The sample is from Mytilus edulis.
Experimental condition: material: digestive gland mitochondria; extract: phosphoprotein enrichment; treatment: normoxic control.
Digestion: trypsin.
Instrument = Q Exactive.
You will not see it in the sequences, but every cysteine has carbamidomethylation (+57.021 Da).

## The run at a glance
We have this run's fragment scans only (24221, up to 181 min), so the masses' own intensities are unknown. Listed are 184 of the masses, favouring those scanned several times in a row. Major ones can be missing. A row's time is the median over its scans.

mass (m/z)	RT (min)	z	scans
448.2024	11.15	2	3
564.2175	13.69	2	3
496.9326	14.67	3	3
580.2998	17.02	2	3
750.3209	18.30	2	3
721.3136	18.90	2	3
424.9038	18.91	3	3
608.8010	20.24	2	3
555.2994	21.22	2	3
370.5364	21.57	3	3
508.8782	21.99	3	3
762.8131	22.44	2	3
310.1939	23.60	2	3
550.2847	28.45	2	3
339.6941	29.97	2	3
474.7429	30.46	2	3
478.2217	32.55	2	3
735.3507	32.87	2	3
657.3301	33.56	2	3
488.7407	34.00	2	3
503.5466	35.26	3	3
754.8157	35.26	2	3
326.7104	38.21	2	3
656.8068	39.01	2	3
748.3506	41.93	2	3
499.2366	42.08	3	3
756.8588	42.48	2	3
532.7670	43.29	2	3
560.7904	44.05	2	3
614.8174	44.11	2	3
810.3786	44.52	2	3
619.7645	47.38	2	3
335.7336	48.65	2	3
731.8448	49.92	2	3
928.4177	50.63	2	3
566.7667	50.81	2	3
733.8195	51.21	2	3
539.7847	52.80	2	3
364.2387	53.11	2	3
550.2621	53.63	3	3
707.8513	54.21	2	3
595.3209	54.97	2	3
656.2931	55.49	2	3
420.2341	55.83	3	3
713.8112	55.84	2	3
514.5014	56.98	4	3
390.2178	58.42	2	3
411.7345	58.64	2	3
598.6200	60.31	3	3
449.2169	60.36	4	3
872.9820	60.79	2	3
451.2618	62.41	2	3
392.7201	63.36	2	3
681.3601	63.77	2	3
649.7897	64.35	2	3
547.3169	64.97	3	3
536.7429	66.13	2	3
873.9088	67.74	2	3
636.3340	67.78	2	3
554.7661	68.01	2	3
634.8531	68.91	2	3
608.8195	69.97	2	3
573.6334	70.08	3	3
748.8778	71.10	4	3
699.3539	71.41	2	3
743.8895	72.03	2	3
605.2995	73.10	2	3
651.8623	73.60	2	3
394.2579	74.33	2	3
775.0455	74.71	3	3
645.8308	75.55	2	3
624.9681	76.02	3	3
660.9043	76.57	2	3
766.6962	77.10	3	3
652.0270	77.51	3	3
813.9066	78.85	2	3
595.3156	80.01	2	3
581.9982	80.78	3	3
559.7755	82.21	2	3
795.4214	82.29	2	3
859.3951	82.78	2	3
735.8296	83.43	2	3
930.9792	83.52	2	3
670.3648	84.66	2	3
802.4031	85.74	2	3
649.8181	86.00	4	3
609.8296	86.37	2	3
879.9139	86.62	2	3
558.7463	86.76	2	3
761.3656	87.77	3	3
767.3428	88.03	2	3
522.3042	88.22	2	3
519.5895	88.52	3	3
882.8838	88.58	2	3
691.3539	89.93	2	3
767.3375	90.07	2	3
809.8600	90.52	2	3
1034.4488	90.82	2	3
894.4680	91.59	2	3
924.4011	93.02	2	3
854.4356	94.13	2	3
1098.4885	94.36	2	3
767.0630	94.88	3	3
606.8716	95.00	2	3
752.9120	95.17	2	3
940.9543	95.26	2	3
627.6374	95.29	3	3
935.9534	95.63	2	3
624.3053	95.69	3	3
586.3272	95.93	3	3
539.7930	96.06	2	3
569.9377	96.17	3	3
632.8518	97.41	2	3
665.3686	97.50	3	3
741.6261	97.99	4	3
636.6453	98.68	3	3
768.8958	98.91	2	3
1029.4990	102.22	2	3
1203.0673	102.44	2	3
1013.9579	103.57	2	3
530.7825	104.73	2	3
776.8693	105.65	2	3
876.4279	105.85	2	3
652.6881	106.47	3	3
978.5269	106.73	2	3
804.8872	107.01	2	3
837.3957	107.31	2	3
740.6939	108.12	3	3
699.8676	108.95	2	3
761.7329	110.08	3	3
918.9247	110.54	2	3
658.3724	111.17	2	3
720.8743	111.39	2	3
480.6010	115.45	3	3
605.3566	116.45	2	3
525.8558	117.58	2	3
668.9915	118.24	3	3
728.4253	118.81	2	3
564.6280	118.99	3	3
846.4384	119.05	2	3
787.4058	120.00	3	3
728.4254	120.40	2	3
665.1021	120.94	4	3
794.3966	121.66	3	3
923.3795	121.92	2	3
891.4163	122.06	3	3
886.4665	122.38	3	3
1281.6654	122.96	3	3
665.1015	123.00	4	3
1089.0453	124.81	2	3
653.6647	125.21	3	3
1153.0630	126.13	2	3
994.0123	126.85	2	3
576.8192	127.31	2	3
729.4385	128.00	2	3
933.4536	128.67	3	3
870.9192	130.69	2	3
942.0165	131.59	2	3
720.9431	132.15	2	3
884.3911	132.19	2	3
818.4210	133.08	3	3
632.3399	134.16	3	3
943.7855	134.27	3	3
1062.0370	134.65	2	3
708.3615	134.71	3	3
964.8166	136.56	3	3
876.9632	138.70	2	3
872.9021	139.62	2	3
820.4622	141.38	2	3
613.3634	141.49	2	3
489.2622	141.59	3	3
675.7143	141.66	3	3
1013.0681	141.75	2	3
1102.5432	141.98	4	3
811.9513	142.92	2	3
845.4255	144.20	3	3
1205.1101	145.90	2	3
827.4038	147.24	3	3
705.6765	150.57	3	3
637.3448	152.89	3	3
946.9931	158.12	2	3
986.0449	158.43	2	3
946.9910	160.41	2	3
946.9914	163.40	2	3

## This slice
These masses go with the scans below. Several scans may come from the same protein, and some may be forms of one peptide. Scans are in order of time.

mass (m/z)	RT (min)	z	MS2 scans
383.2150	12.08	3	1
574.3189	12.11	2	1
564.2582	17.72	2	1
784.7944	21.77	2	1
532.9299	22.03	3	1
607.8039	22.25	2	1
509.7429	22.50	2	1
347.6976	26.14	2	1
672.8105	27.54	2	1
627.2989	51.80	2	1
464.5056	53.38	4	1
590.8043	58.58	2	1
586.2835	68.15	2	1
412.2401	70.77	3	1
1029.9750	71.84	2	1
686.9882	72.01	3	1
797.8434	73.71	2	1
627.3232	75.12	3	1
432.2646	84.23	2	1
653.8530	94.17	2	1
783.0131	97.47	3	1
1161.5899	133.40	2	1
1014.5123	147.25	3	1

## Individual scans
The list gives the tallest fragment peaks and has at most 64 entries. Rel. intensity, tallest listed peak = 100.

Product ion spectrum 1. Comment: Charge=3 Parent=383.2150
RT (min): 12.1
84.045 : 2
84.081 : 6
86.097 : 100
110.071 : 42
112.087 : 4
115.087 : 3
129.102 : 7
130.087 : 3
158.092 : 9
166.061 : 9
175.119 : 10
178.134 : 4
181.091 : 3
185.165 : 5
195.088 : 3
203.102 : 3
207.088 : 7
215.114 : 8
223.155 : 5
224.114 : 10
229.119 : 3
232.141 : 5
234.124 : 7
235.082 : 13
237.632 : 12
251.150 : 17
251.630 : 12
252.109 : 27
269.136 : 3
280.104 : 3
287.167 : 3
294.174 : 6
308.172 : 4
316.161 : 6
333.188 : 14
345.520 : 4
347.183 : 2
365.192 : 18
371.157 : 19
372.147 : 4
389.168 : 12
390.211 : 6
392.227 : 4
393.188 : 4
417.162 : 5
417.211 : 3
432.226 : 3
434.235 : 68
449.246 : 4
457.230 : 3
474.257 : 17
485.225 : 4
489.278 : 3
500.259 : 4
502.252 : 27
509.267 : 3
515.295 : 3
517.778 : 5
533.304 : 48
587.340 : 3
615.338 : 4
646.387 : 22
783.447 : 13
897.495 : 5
What each peak is: 175.119: y1 +R | 232.141: y2 +G | 333.188: y3 +T | 434.235: y4 +T | 533.304: y5 +V | 646.387: y6 +L | 783.447: y7 +H | 392.227: y7^2+ | 897.495: y8 +N | 449.246: y8^2+ | 517.778: y9^2+ +H | 345.520: y9^3+ | 251.150: b2 +IH | 365.192: b3 +N | 502.252: b4 +H | 251.630: b4^2+ | 615.338: b5 +L | 308.172: b5^2+ | 158.092: y1-NH3 | 215.114: y2-NH3 | 316.161: y3-NH3 | 417.211: y4-NH3 | 515.295: y5-H2O | 509.267: y9-NH3^2+ | 347.183: b3-H2O | 485.225: b4-NH3 | 223.155: a2 | 474.257: a4 | 587.340: a5 | 203.102: internal TT | 224.114: internal HN-CO | 252.109: internal HN | 389.168: internal HNH | 86.097: immonium L/I | 110.071: immonium H | 112.087: immonium R-NH3
Peptide matches: {"IHNHLVTTGR": "very high"}
Source protein: Glutathione peroxidase (MEDL_57120, A0A8S3UFQ4)

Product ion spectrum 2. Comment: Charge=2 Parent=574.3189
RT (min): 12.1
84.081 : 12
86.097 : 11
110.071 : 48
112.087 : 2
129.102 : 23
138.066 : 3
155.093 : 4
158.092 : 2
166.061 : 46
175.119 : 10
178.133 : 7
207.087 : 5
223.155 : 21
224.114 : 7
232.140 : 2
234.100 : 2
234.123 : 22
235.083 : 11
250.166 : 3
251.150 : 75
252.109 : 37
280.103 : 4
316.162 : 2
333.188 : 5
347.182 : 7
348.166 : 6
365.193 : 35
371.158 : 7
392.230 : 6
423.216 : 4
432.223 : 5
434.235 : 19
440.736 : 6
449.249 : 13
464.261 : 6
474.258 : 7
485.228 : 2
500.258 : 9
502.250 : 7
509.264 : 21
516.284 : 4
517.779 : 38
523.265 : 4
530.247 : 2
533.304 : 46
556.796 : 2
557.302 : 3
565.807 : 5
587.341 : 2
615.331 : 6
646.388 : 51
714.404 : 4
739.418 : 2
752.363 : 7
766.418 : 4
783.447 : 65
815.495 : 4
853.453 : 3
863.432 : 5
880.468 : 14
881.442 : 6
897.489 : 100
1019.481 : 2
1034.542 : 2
Same neutral mass as scan 1, in a different charge state and at about the same time. Shared peaks include scan 1's y4, y5, y6, y7, y7^2+, y8, y8^2+ and y9^2+.
What each peak is: 175.119: y1 +R | 232.140: y2 +G | 333.188: y3 +T | 434.235: y4 +T | 533.304: y5 +V | 646.388: y6 +L | 783.447: y7 +H | 392.230: y7^2+ | 897.489: y8 +N | 449.249: y8^2+ | 1034.542: y9 +H | 517.779: y9^2+ | 251.150: b2 +IH | 365.193: b3 +N | 502.250: b4 +H | 615.331: b5 +L | 714.404: b6 +V | 158.092: y1-NH3 | 316.162: y3-NH3 | 766.418: y7-NH3 | 880.468: y8-NH3 | 440.736: y8-NH3^2+ | 509.264: y9-NH3^2+ | 347.182: b3-H2O | 348.166: b3-NH3 | 485.228: b4-NH3 | 223.155: a2 | 474.258: a4 | 587.341: a5 | 565.807: precursor-NH3^2+ | 224.114: internal HN-CO | 252.109: internal HN | 464.261: internal NHLV | 86.097: immonium L/I | 110.071: immonium H | 112.087: immonium R-NH3
Peptide matches: {"IHNHLVTTGR": "very high"}
Source protein: Glutathione peroxidase (MEDL_57120, A0A8S3UFQ4)

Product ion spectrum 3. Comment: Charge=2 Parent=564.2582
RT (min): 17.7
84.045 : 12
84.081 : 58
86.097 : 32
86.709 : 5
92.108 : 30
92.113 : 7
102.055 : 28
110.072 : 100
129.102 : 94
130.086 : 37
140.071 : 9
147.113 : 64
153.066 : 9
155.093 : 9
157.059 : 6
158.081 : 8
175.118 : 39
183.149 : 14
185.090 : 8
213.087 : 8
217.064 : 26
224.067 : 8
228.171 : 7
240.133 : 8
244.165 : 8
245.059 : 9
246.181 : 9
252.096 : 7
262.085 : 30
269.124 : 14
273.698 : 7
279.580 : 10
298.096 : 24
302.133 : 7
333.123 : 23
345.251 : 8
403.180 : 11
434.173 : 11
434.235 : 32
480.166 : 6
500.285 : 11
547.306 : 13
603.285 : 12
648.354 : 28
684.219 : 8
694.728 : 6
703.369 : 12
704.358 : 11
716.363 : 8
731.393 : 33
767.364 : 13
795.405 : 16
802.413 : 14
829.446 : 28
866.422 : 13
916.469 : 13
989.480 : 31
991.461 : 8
What each peak is: 147.113: y1 +K | 246.181: y2 +V | 345.251: y3 +V | 547.306: y5 +SD | 648.354: y6 +T | 795.405: y7 +M[+15.9949] | 866.422: y8 +A | 262.085: b2 +M[+15.9949]N | 333.123: b3 +A | 480.166: b4 +M[+15.9949] | 129.102: y1-H2O | 130.086: y1-NH3 | 228.171: y2-H2O | 731.393: y7-CH4SO | 916.469: y9-CH4SO | 245.059: b2-NH3 | 269.124: b3-CH4SO | 302.133: internal SDV | 403.180: internal TSDV | 434.173: internal NAM[+15.9949]T | 84.081: immonium K-NH3
Peptide matches: {"M[+15.9949]NAM[+15.9949]TSDVVK": "very high"}
Source protein: SCP2 (MEDL_30996, A0A8S3SGH8)

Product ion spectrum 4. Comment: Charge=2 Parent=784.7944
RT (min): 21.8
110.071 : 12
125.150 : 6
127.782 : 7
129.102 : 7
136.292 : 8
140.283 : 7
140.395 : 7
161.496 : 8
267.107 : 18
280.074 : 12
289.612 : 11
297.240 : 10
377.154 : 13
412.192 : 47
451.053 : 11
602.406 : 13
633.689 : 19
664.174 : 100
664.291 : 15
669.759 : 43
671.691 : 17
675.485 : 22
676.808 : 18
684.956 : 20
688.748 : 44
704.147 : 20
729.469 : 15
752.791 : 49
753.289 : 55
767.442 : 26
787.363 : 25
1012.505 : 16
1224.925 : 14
What each peak is: no ion series assigned
Peptide matches: none found

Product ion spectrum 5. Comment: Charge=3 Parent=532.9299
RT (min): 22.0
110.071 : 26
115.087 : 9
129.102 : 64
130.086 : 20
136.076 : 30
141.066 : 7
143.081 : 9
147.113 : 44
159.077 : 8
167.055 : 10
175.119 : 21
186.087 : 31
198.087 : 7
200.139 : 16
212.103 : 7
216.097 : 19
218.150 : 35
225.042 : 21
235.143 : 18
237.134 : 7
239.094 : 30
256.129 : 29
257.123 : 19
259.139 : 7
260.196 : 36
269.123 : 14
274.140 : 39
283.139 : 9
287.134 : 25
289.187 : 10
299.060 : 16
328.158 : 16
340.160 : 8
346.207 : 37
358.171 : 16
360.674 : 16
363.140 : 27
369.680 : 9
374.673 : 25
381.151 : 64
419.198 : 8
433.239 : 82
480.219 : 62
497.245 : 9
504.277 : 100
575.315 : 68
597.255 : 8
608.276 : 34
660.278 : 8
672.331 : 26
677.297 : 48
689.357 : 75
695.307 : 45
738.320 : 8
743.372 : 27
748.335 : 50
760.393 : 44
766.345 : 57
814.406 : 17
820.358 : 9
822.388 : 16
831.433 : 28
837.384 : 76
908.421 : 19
What each peak is: 147.113: y1 +K | 218.150: y2 +A | 289.187: y3 +A | 346.207: y4 +G | 433.239: y5 +S | 504.277: y6 +A | 575.315: y7 +A | 689.357: y8 +N | 760.393: y9 +A | 831.433: y10 +A | 381.151: b3 +NEH | 480.219: b4 +V | 608.276: b5 +Q | 695.307: b6 +S | 766.345: b7 +A | 837.384: b8 +A | 419.198: b8^2+ | 908.421: b9 +A | 129.102: y1-H2O | 130.086: y1-NH3 | 200.139: y2-H2O | 672.331: y8-NH3 | 743.372: y9-NH3 | 814.406: y10-NH3 | 363.140: b3-H2O | 677.297: b6-H2O | 748.335: b7-H2O | 374.673: b7-H2O^2+ | 820.358: b8-NH3 | 216.097: a2 | 115.087: internal AA-CO | 141.066: internal SA-H2O | 143.081: internal AA | 159.077: internal SA | 186.087: internal AN | 237.134: internal HV | 257.123: internal AAN | 269.123: internal QSA-H2O | 287.134: internal QSA | 328.158: internal AAAN | 358.171: internal QSAA | 110.071: immonium H
Peptide matches: {"NEHVQSAAANAASGAAK": "very high"}
Source protein: a variant or close relative of Secretory carrier-associated membrane protein (MEDL_32525, A0A8S3SJW0)

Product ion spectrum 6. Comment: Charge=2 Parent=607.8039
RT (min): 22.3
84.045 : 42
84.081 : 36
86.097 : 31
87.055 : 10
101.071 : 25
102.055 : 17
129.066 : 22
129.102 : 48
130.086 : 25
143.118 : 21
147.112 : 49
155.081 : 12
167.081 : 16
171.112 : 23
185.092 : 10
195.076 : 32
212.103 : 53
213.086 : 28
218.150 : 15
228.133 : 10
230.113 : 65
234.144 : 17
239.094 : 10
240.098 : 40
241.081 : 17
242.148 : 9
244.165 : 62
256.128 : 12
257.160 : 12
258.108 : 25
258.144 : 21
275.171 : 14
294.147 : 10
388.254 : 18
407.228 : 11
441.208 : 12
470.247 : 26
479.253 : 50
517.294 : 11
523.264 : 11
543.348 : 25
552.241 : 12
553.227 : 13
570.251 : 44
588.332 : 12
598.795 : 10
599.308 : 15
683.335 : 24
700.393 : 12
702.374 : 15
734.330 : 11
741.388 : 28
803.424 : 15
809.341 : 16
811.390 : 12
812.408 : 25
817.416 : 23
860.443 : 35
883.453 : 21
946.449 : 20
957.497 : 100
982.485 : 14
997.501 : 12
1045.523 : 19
What each peak is: 147.112: y1 +K | 275.171: y2 +Q | 388.254: y3 +I | 517.294: y4 +E | 588.332: y5 +A | 702.374: y6 +N | 803.424: y7 +T | 860.443: y8 +G | 957.497: y9 +P | 479.253: y9^2+ | 258.108: b2 +QE | 129.102: y1-H2O | 130.086: y1-NH3 | 257.160: y2-H2O | 258.144: y2-NH3 | 470.247: y9-H2O^2+ | 240.098: b2-H2O | 241.081: b2-NH3 | 809.341: b8-H2O | 101.071: a1 | 230.113: a2 | 598.795: precursor-H2O^2+ | 155.081: internal PG | 242.148: internal IQ | 256.128: internal PGT | 441.208: internal PGTNA | 570.251: internal PGTNAE | 84.045: immonium E-H2O | 84.081: immonium K-NH3 | 86.097: immonium L/I | 87.055: immonium N | 102.055: immonium E
Peptide matches: {"QEPGTNAEIQK": "very high"}
Source protein: Glutathione peroxidase (MEDL_57120, A0A8S3UFQ4)

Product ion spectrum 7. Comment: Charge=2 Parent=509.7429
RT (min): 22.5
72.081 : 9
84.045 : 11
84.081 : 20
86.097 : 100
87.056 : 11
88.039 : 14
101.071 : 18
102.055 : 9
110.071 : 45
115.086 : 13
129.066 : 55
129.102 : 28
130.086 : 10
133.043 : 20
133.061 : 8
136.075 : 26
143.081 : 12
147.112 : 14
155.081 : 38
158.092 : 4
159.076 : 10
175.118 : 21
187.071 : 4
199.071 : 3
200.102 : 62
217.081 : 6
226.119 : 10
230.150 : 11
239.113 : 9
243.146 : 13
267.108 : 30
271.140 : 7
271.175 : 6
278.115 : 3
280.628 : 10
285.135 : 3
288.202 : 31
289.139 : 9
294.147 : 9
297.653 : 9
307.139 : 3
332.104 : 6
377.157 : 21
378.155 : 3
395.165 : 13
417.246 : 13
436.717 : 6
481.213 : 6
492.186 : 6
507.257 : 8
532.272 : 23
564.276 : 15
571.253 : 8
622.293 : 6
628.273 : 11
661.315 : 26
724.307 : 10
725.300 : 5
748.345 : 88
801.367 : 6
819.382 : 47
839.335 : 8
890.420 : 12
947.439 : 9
What each peak is: 175.118: y1 +R | 288.202: y2 +I | 417.246: y3 +E | 532.272: y4 +D | 661.315: y5 +E | 748.345: y6 +S | 819.382: y7 +A | 890.420: y8 +A | 947.439: y9 +G | 129.066: b2 +AG | 200.102: b3 +A | 271.140: b4 +A | 158.092: y1-NH3 | 271.175: y2-NH3 | 801.367: y7-H2O | 101.071: a2 | 243.146: a4 | 115.086: internal AA-CO | 143.081: internal AA | 159.076: internal AS | 199.071: internal SE-H2O | 217.081: internal SE | 84.045: immonium E-H2O | 86.097: immonium L/I | 88.039: immonium D | 102.055: immonium E
Peptide matches: {"AGAASEDEIR": "very high"}
Source protein: small monomeric GTPase (MEDL_7096, A0A8S3QDJ7)
Likely interfering peptide: HEQNIDCGGGYM[+15.9949]K, 3+, precursor 508.88. Ions: 147.112: y1 | 267.108: b2 | 294.147: y2 | 395.165: b3 | 571.253: y5 | 622.293: b5 | 628.273: y6

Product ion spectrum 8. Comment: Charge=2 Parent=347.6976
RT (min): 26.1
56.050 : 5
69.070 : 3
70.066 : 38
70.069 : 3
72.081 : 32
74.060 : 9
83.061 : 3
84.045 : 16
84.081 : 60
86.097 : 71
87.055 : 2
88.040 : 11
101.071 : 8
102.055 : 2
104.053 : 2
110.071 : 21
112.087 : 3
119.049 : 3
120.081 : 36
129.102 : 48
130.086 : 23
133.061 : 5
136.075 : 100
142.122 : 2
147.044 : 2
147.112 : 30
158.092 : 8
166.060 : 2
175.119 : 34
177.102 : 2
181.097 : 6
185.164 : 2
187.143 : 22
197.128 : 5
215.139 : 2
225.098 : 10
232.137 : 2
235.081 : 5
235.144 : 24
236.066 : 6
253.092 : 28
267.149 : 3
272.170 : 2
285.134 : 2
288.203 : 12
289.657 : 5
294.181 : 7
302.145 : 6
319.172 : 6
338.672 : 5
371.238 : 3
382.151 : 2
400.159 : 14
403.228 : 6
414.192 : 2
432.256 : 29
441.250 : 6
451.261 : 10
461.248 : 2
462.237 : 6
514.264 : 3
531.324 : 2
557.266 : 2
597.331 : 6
What each peak is: no ion series assigned
Peptide matches: unidentified

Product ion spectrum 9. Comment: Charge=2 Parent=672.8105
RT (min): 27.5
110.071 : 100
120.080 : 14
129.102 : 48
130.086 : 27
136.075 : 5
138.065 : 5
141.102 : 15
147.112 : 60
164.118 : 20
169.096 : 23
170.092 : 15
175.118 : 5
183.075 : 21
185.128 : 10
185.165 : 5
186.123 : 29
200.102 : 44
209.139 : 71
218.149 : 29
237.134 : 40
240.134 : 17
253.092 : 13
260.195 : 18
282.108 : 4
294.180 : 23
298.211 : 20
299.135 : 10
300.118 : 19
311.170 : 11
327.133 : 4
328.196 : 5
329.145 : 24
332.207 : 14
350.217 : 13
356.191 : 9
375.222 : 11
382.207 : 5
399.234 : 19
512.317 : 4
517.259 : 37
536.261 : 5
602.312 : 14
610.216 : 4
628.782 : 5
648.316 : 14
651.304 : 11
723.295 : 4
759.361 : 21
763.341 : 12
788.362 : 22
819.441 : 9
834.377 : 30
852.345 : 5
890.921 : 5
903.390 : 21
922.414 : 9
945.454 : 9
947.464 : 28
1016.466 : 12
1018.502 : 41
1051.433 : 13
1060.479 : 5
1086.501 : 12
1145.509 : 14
What each peak is: 147.112: y1 +K | 294.180: y2 +F | 651.304: y5 +NNE | 788.362: y6 +H | 903.390: y7 +D | 1016.466: y8 +I | 1145.509: y9 +E | 200.102: b2 +AQ | 329.145: b3 +E | 922.414: b8 | 1051.433: b9 +E | 129.102: y1-H2O | 130.086: y1-NH3 | 628.782: y10-NH3^2+ | 183.075: b2-NH3 | 110.071: immonium H | 120.080: immonium F
Peptide matches: {"AQEIDHNNEFK": "very high"}
Source protein: Isovaleryl-CoA dehydrogenase, mitochondrial (MEDL_60500, A0A8S3V1L6)
Likely interfering peptide: HVIINNGAHDSVGGQPSDAK, 3+, precursor 672.67. Ions: 218.149: y2 | 237.134: b2 | 350.217: b3 | 517.259: y5 | 759.361: y8 | 819.441: b8 | 945.454: y10 | 1060.479: y11

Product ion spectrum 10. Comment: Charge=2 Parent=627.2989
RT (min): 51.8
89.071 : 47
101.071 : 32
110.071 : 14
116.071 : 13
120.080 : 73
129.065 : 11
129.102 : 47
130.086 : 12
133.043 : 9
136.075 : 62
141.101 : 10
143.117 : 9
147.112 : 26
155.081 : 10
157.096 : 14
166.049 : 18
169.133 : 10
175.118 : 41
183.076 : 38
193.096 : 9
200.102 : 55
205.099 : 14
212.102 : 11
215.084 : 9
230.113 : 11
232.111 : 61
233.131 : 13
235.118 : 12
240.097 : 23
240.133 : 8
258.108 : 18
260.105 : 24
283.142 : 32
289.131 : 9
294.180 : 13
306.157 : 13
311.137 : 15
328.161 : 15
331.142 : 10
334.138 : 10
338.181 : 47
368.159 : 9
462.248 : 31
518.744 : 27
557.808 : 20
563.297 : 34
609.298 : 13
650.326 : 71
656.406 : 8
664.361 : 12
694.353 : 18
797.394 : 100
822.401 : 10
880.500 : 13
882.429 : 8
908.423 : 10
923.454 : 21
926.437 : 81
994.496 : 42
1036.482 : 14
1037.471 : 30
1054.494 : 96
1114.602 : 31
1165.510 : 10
What each peak is: 175.118: y1 +R | 306.157: y2 +M | 462.248: y4 +GV | 563.297: y5 +T | 650.326: y6 +S | 797.394: y7 +F | 926.437: y8 +E | 1054.494: y9 +Q | 200.102: b2 +AQ | 328.161: b3 +Q | 289.131: y2-NH3 | 908.423: y8-H2O | 1036.482: y9-H2O | 1037.471: y9-NH3 | 518.744: y9-H2O^2+ | 183.076: b2-NH3 | 311.137: b3-NH3 | 129.102: internal GV-CO | 157.096: internal GV | 230.113: internal QE-CO | 240.097: internal QE-H2O | 258.108: internal QE | 101.071: immonium Q | 120.080: immonium F
Peptide matches: {"AQQEFSTGVMR": "very high"}
Source protein: Secretory carrier-associated membrane protein (MEDL_32525, A0A8S3SJW0)

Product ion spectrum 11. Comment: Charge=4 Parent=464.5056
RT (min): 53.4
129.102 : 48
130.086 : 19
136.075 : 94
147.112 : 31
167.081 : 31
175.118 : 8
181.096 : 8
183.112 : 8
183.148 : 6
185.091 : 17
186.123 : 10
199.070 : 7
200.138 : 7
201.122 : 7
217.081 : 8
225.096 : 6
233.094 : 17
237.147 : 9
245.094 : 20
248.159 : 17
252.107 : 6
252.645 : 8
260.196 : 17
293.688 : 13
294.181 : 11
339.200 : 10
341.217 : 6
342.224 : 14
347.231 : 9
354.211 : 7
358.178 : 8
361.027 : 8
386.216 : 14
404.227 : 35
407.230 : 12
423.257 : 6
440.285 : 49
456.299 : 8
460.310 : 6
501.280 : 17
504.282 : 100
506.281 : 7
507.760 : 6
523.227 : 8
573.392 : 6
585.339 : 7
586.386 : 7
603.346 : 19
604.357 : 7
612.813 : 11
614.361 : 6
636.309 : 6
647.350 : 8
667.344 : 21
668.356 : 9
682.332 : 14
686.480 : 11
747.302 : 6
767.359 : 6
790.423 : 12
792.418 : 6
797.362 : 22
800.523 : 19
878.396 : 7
What each peak is: 147.112: y1 +K | 248.159: y2 +T | 460.310: y4 +LV | 790.423: y7 +NES | 507.760: y9^2+ +SH | 404.227: b4 | 501.280: b5 +P | 614.361: b6 +I | 129.102: y1-H2O | 130.086: y1-NH3 | 612.813: y11-NH3^2+ | 386.216: b4-H2O
Peptide matches: {"AGKFPIQVSHNESLVTK": "very high"}
Source protein: RP-L10Ae (MEDL_15486, A0A8S3R1D1)

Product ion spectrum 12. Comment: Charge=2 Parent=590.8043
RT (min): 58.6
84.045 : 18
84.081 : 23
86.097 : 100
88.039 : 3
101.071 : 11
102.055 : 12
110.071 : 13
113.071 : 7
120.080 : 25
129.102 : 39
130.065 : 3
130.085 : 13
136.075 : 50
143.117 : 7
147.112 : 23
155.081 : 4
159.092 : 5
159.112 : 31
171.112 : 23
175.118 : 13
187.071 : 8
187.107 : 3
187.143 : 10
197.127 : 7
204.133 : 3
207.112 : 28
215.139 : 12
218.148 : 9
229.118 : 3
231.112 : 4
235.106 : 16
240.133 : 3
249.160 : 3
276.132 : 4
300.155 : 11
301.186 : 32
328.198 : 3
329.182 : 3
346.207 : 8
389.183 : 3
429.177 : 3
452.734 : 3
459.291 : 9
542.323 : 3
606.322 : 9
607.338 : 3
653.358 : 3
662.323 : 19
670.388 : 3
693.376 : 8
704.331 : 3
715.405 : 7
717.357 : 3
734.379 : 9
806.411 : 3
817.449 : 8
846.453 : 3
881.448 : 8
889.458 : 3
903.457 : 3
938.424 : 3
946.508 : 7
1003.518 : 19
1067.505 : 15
What each peak is: 147.112: y1 +K | 218.148: y2 +A | 346.207: y3 +Q | 459.291: y4 +I | 606.322: y5 +M[+15.9949] | 734.379: y6 +Q | 881.448: y7 +F | 1067.505: y9 +GE | 171.112: b2 +IG | 300.155: b3 +E | 129.102: y1-H2O | 130.085: y1-NH3 | 328.198: y3-H2O | 329.182: y3-NH3 | 542.323: y5-CH4SO | 670.388: y6-CH4SO | 717.357: y6-NH3 | 817.449: y7-CH4SO | 1003.518: y9-CH4SO | 143.117: a2 | 389.183: internal QM[+15.9949]I | 84.045: immonium E-H2O | 84.081: immonium K-NH3 | 86.097: immonium L/I | 101.071: immonium Q | 102.055: immonium E | 120.080: immonium F
Peptide matches: {"IGEFQM[+15.9949]IQAK": "very high"}
Source protein: Isovaleryl-CoA dehydrogenase, mitochondrial (MEDL_60500, A0A8S3V1L6)

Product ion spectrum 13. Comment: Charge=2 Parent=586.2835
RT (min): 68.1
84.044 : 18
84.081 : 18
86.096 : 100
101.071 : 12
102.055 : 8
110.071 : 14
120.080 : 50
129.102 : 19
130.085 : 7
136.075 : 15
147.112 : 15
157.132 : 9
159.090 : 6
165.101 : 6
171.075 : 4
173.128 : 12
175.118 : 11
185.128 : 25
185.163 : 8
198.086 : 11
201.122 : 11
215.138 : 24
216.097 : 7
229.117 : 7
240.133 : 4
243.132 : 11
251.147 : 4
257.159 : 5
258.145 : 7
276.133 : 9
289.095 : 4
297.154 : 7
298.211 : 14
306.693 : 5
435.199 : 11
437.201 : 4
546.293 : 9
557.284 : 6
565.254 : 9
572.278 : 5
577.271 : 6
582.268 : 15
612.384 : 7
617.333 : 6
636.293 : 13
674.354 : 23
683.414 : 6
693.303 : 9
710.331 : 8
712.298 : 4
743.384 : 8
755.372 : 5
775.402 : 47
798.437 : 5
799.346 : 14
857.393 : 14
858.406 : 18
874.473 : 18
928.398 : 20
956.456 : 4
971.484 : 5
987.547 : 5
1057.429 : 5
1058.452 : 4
What each peak is: 147.112: y1 +K | 435.199: y3 +CQ | 582.268: y4 +F | 710.331: y5 +Q | 857.393: y6 +F | 956.456: y7 +V | 216.097: b2 +QS | 129.102: y1-H2O | 130.085: y1-NH3 | 257.159: y2-H2O | 258.145: y2-NH3 | 693.303: y5-NH3 | 198.086: b2-H2O | 297.154: b3-H2O | 572.278: b5-H2O | 101.071: a1 | 577.271: precursor-H2O^2+ | 84.044: immonium Q-NH3 | 84.081: immonium K-NH3 | 120.080: immonium F
Peptide matches: {"QSVFQFCQK": "very high"}
Source protein: Isovaleryl-CoA dehydrogenase, mitochondrial (MEDL_60500, A0A8S3V1L6)

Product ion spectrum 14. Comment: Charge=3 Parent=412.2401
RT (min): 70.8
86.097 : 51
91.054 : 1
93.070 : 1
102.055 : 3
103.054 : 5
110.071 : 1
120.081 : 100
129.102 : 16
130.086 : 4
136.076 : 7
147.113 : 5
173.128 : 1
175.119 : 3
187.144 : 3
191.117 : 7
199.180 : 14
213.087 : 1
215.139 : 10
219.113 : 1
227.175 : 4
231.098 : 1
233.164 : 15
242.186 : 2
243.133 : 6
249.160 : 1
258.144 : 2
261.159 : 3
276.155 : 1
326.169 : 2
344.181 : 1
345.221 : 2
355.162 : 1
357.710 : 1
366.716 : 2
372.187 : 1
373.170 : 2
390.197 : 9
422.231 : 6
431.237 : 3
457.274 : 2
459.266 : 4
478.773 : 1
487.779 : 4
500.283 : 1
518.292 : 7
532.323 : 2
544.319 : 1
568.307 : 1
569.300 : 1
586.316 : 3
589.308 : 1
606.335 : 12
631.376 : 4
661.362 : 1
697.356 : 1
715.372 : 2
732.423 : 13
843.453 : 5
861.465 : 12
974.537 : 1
What each peak is: 147.113: y1 +K | 276.155: y2 +E | 390.197: y3 +N | 518.292: y4 +K | 631.376: y5 +L | 732.423: y6 +T | 366.716: y6^2+ | 861.465: y7 +E | 431.237: y7^2+ | 487.779: y8^2+ +I | 544.319: y9^2+ +L | 261.159: b2 +FL | 129.102: y1-H2O | 130.086: y1-NH3 | 258.144: y2-H2O | 372.187: y3-H2O | 373.170: y3-NH3 | 500.283: y4-H2O | 357.710: y6-H2O^2+ | 843.453: y7-H2O | 422.231: y7-H2O^2+ | 478.773: y8-H2O^2+ | 233.164: a2 | 187.144: internal TL-CO | 199.180: internal LI-CO | 213.087: internal ET-H2O | 215.139: internal TL | 227.175: internal LI | 231.098: internal ET | 242.186: internal LK | 243.133: internal IE | 326.169: internal IET-H2O | 344.181: internal IET | 457.274: internal TLKN | 86.097: immonium L/I | 102.055: immonium E | 120.081: immonium F
Peptide matches: {"FLIETLKNEK": "very high"}
Source protein: Uncharacterized protein (MEDL_56639, A0A8S3UQH6)

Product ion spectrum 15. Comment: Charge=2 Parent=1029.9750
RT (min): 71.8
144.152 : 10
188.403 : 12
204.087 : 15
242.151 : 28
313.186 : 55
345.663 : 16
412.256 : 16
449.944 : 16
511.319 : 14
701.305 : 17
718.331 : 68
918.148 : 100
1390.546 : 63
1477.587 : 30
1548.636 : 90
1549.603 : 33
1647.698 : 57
What each peak is: 718.331: y6 | 1390.546: y11 | 1477.587: y12 +S | 1548.636: y13 +A | 1647.698: y14 +V | 242.151: b2 +IQ | 313.186: b3 +A | 412.256: b4 +V | 511.319: b5 +V | 701.305: y6-NH3
Peptide matches: {"IQAVVASYCYGEPTCGQR": "high"}
Source protein: SCP2 (MEDL_30996, A0A8S3SGH8)

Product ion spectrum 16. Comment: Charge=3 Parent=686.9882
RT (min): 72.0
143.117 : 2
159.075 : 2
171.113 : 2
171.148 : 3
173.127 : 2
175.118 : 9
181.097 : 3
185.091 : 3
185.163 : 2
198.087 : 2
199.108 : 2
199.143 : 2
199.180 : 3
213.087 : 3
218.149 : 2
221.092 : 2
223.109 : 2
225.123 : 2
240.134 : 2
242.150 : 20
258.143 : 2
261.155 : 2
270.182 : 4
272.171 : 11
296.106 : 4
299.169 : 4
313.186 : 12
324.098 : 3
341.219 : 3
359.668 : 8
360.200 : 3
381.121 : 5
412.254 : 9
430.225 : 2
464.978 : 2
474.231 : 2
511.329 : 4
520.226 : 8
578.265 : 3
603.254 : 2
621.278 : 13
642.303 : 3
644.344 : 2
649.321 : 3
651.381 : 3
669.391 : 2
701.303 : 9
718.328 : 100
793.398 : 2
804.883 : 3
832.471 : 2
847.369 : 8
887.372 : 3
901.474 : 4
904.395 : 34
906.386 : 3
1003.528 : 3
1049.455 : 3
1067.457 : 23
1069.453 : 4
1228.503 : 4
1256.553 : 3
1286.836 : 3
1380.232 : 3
The same neutral mass as scan 15, in a different charge state and at about the same time. Recurring here: that scan's b2, b3, b4, b5 and y6.
What each peak is: 175.118: y1 +R | 360.200: y3 +GQ | 520.226: y4 +C | 621.278: y5 +T | 718.328: y6 +P | 359.668: y6^2+ | 847.369: y7 +E | 904.395: y8 +G | 1067.457: y9 +Y | 242.150: b2 +IQ | 313.186: b3 +A | 412.254: b4 +V | 511.329: b5 +V | 669.391: b7 +AS | 701.303: y6-NH3 | 887.372: y8-NH3 | 1049.455: y9-H2O | 225.123: b2-NH3 | 651.381: b7-H2O | 143.117: internal AV-CO | 159.075: internal AS | 171.113: internal AV | 171.148: internal VV-CO | 181.097: internal PT-H2O | 199.108: internal PT | 199.143: internal VV | 221.092: internal YG | 240.134: internal VAS-H2O | 258.143: internal VAS | 270.182: internal AVV | 296.106: internal YC-CO | 299.169: internal QAV | 324.098: internal YC | 341.219: internal AVVA | 381.121: internal CYG
Peptide matches: {"IQAVVASYCYGEPTCGQR": "high"}
Source protein: SCP2 (MEDL_30996, A0A8S3SGH8)

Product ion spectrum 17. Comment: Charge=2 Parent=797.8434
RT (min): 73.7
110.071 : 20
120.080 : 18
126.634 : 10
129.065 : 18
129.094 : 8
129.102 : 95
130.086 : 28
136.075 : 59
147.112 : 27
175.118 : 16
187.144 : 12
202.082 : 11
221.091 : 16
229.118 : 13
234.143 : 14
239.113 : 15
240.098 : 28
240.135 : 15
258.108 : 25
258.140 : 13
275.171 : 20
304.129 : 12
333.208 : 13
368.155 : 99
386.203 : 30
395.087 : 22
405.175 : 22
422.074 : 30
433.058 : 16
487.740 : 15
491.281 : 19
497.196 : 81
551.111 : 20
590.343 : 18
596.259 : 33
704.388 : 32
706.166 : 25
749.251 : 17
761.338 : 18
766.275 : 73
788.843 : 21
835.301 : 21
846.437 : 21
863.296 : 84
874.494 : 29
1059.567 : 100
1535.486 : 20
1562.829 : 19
What each peak is: no ion series assigned
Peptide matches: no peptide assigned

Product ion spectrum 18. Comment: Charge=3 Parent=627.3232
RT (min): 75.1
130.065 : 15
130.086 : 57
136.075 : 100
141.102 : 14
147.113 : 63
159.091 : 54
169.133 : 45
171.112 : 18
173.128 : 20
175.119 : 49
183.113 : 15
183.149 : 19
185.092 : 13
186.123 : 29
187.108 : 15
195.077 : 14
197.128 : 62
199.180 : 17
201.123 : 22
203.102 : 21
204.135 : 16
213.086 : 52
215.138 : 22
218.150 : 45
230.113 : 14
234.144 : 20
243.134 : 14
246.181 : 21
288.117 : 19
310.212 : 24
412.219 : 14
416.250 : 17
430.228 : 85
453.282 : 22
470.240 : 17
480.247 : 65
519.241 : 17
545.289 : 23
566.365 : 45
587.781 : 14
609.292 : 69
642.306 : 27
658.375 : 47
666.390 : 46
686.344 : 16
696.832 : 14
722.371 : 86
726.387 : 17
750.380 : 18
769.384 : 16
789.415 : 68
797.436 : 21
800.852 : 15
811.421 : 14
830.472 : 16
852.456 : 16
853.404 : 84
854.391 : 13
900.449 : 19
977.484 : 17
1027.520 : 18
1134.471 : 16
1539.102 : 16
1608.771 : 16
What each peak is: no ion series assigned
Peptide matches: none found

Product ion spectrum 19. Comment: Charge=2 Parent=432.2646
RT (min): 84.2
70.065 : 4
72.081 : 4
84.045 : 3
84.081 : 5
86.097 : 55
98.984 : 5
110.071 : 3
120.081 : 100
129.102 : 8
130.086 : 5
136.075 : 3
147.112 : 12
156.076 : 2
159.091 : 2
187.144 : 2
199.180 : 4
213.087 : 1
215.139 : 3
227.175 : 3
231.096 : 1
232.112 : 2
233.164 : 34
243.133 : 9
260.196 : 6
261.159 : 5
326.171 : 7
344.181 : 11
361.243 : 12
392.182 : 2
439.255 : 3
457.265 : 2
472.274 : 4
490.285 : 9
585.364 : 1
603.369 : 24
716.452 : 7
Against scan 14, this peptide measures about 371.18 Da lighter. The peaks in common include scan 14's b2 and y1. Moved by the same mass: scan 14's y5 to 260.196 (y2 here), y6 to 361.243 (y3 here), y7 to 490.285 (y4 here).
What each peak is: 147.112: y1 +K | 260.196: y2 +L | 361.243: y3 +T | 490.285: y4 +E | 603.369: y5 +I | 716.452: y6 +L | 261.159: b2 +FL | 129.102: y1-H2O | 130.086: y1-NH3 | 472.274: y4-H2O | 585.364: y5-H2O | 233.164: a2 | 187.144: internal TL-CO | 199.180: internal LI-CO | 213.087: internal ET-H2O | 215.139: internal TL | 227.175: internal LI | 231.096: internal ET | 243.133: internal IE | 326.171: internal IET-H2O | 344.181: internal IET | 457.265: internal LIET | 84.045: immonium E-H2O | 84.081: immonium K-NH3 | 86.097: immonium L/I | 120.081: immonium F
Peptide matches: {"FLIETLK": "very high"}
Source protein: Uncharacterized protein (MEDL_56639, A0A8S3UQH6)

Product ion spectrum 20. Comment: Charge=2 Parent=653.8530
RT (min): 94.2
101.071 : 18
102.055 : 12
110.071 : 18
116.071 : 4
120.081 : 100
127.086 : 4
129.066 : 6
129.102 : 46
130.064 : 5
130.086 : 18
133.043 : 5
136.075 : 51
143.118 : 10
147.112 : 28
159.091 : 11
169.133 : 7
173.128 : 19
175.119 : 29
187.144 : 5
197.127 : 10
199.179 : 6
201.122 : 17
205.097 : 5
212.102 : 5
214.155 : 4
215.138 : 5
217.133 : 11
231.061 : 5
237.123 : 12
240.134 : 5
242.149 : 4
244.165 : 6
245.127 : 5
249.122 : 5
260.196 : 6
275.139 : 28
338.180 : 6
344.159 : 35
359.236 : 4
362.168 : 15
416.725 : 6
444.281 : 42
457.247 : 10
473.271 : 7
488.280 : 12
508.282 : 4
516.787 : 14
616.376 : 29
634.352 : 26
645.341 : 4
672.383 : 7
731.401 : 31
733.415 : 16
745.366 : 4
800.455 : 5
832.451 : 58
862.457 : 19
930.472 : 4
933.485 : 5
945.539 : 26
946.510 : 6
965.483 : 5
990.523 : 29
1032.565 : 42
What each peak is: no ion series assigned
Peptide matches: no confident match

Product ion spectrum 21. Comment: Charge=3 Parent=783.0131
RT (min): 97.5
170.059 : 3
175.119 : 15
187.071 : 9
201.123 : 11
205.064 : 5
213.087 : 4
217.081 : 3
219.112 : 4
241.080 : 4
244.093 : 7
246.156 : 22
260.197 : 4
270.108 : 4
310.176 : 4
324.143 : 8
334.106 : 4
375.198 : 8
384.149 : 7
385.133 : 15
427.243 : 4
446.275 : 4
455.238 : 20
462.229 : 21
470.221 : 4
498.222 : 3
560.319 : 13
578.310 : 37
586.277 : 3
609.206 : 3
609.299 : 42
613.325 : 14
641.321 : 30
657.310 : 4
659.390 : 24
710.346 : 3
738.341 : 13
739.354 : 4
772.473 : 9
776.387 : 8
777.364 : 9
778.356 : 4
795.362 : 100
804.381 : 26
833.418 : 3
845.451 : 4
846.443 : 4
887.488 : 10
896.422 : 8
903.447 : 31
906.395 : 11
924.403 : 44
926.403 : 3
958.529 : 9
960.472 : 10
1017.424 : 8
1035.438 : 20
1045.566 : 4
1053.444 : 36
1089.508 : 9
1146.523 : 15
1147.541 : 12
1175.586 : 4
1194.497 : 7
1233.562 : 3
What each peak is: no ion series assigned
Peptide matches: no confident match
Some peaks fit a peptide that may have been co-isolated: AFVHWYVGEGM[+15.9949]EEGEFSEAR, 3+, precursor 782.68. Ions: 175.119: y1 | 219.112: b2 | 246.156: y2 | 375.198: y3 | 455.238: b4 | 462.229: y4 | 609.299: y5 | 641.321: b5 | 738.341: y6 | 795.362: y7 | 804.381: b6 | 903.447: b7 | 924.403: y8 | 960.472: b8 | 1053.444: y9 | 1089.508: b9

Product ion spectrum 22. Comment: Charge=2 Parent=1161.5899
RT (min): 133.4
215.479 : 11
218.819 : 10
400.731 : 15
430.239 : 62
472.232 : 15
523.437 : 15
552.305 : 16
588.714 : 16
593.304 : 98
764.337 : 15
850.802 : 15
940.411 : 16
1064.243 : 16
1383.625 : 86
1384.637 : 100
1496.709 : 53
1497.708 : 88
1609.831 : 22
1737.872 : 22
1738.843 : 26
What each peak is: 430.239: y4 | 593.304: y5 +Y | 1383.625: y13 | 1496.709: y14 +L | 1737.872: y16 +QI | 472.232: b5 | 1384.637: y13 isotope | 1497.708: y14 isotope
Peptide matches: {"TALDAIQILGGNGYINDYPTGR": "high"}
Source protein: Isovaleryl-CoA dehydrogenase, mitochondrial (MEDL_60500, A0A8S3V1L6)

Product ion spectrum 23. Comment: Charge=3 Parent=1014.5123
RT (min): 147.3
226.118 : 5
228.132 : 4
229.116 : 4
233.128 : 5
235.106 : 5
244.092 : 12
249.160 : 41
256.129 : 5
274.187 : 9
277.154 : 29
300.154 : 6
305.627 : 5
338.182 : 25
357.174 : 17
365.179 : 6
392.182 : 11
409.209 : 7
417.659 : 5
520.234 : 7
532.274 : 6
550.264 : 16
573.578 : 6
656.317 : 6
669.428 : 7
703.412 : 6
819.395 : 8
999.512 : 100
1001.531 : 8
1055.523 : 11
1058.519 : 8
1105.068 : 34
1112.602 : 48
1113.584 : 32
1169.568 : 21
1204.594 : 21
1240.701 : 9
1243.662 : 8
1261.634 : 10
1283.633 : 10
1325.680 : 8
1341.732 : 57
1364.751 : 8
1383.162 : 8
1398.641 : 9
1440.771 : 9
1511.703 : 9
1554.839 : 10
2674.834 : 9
What each peak is: no ion series assigned
Peptide matches: no peptide assigned

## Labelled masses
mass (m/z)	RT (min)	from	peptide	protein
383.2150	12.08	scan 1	IHNHLVTTGR	Glutathione peroxidase (A0A8S3UFQ4)
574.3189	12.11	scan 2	IHNHLVTTGR	Glutathione peroxidase (A0A8S3UFQ4)
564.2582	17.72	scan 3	M[+15.9949]NAM[+15.9949]TSDVVK	SCP2 (A0A8S3SGH8)
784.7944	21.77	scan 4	unassigned	-
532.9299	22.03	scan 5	NEHVQSAAANAASGAAK	a variant or close relative of Secretory carrier-associated membrane protein (A0A8S3SJW0)
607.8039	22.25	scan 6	QEPGTNAEIQK	Glutathione peroxidase (A0A8S3UFQ4)
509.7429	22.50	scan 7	AGAASEDEIR	small monomeric GTPase (A0A8S3QDJ7)
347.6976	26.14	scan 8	unassigned	-
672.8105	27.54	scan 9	AQEIDHNNEFK	Isovaleryl-CoA dehydrogenase, mitochondrial (A0A8S3V1L6)
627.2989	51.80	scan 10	AQQEFSTGVMR	Secretory carrier-associated membrane protein (A0A8S3SJW0)
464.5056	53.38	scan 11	AGKFPIQVSHNESLVTK	RP-L10Ae (A0A8S3R1D1)
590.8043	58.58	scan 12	IGEFQM[+15.9949]IQAK	Isovaleryl-CoA dehydrogenase, mitochondrial (A0A8S3V1L6)
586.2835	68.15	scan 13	QSVFQFCQK	Isovaleryl-CoA dehydrogenase, mitochondrial (A0A8S3V1L6)
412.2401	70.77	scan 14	FLIETLKNEK	Uncharacterized protein (A0A8S3UQH6)
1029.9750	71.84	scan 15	IQAVVASYCYGEPTCGQR	SCP2 (A0A8S3SGH8)
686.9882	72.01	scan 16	IQAVVASYCYGEPTCGQR	SCP2 (A0A8S3SGH8)
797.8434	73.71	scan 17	unassigned	-
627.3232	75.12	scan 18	unassigned	-
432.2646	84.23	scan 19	FLIETLK	Uncharacterized protein (A0A8S3UQH6)
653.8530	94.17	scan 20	unassigned	-
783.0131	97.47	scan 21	unassigned	-
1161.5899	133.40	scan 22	TALDAIQILGGNGYINDYPTGR	Isovaleryl-CoA dehydrogenase, mitochondrial (A0A8S3V1L6)
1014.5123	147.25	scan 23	unassigned	-

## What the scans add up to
- Scans 1, 2 and 6: 2 peptides of Glutathione peroxidase (MEDL_57120, A0A8S3UFQ4). These scans cover residues 136-145 and 159-169 of its 254 residues.
- Scans 3, 15 and 16: 2 peptides of SCP2 (MEDL_30996, A0A8S3SGH8). These scans cover residues 49-66 and 151-160 of its 187 residues.
- Scans 5 and 10: 2 peptides of Secretory carrier-associated membrane protein (MEDL_32525, A0A8S3SJW0) or of its close relatives.
- Scans 9, 12, 13 and 22: 4 peptides of Isovaleryl-CoA dehydrogenase, mitochondrial (MEDL_60500, A0A8S3V1L6). These scans cover residues 51-59, 65-75, 338-347 and 393-414 of its 433 residues.
- Scans 14 and 19: 2 peptides of Uncharacterized protein (MEDL_56639, A0A8S3UQH6). These scans cover residues 18-27 of its 794 residues.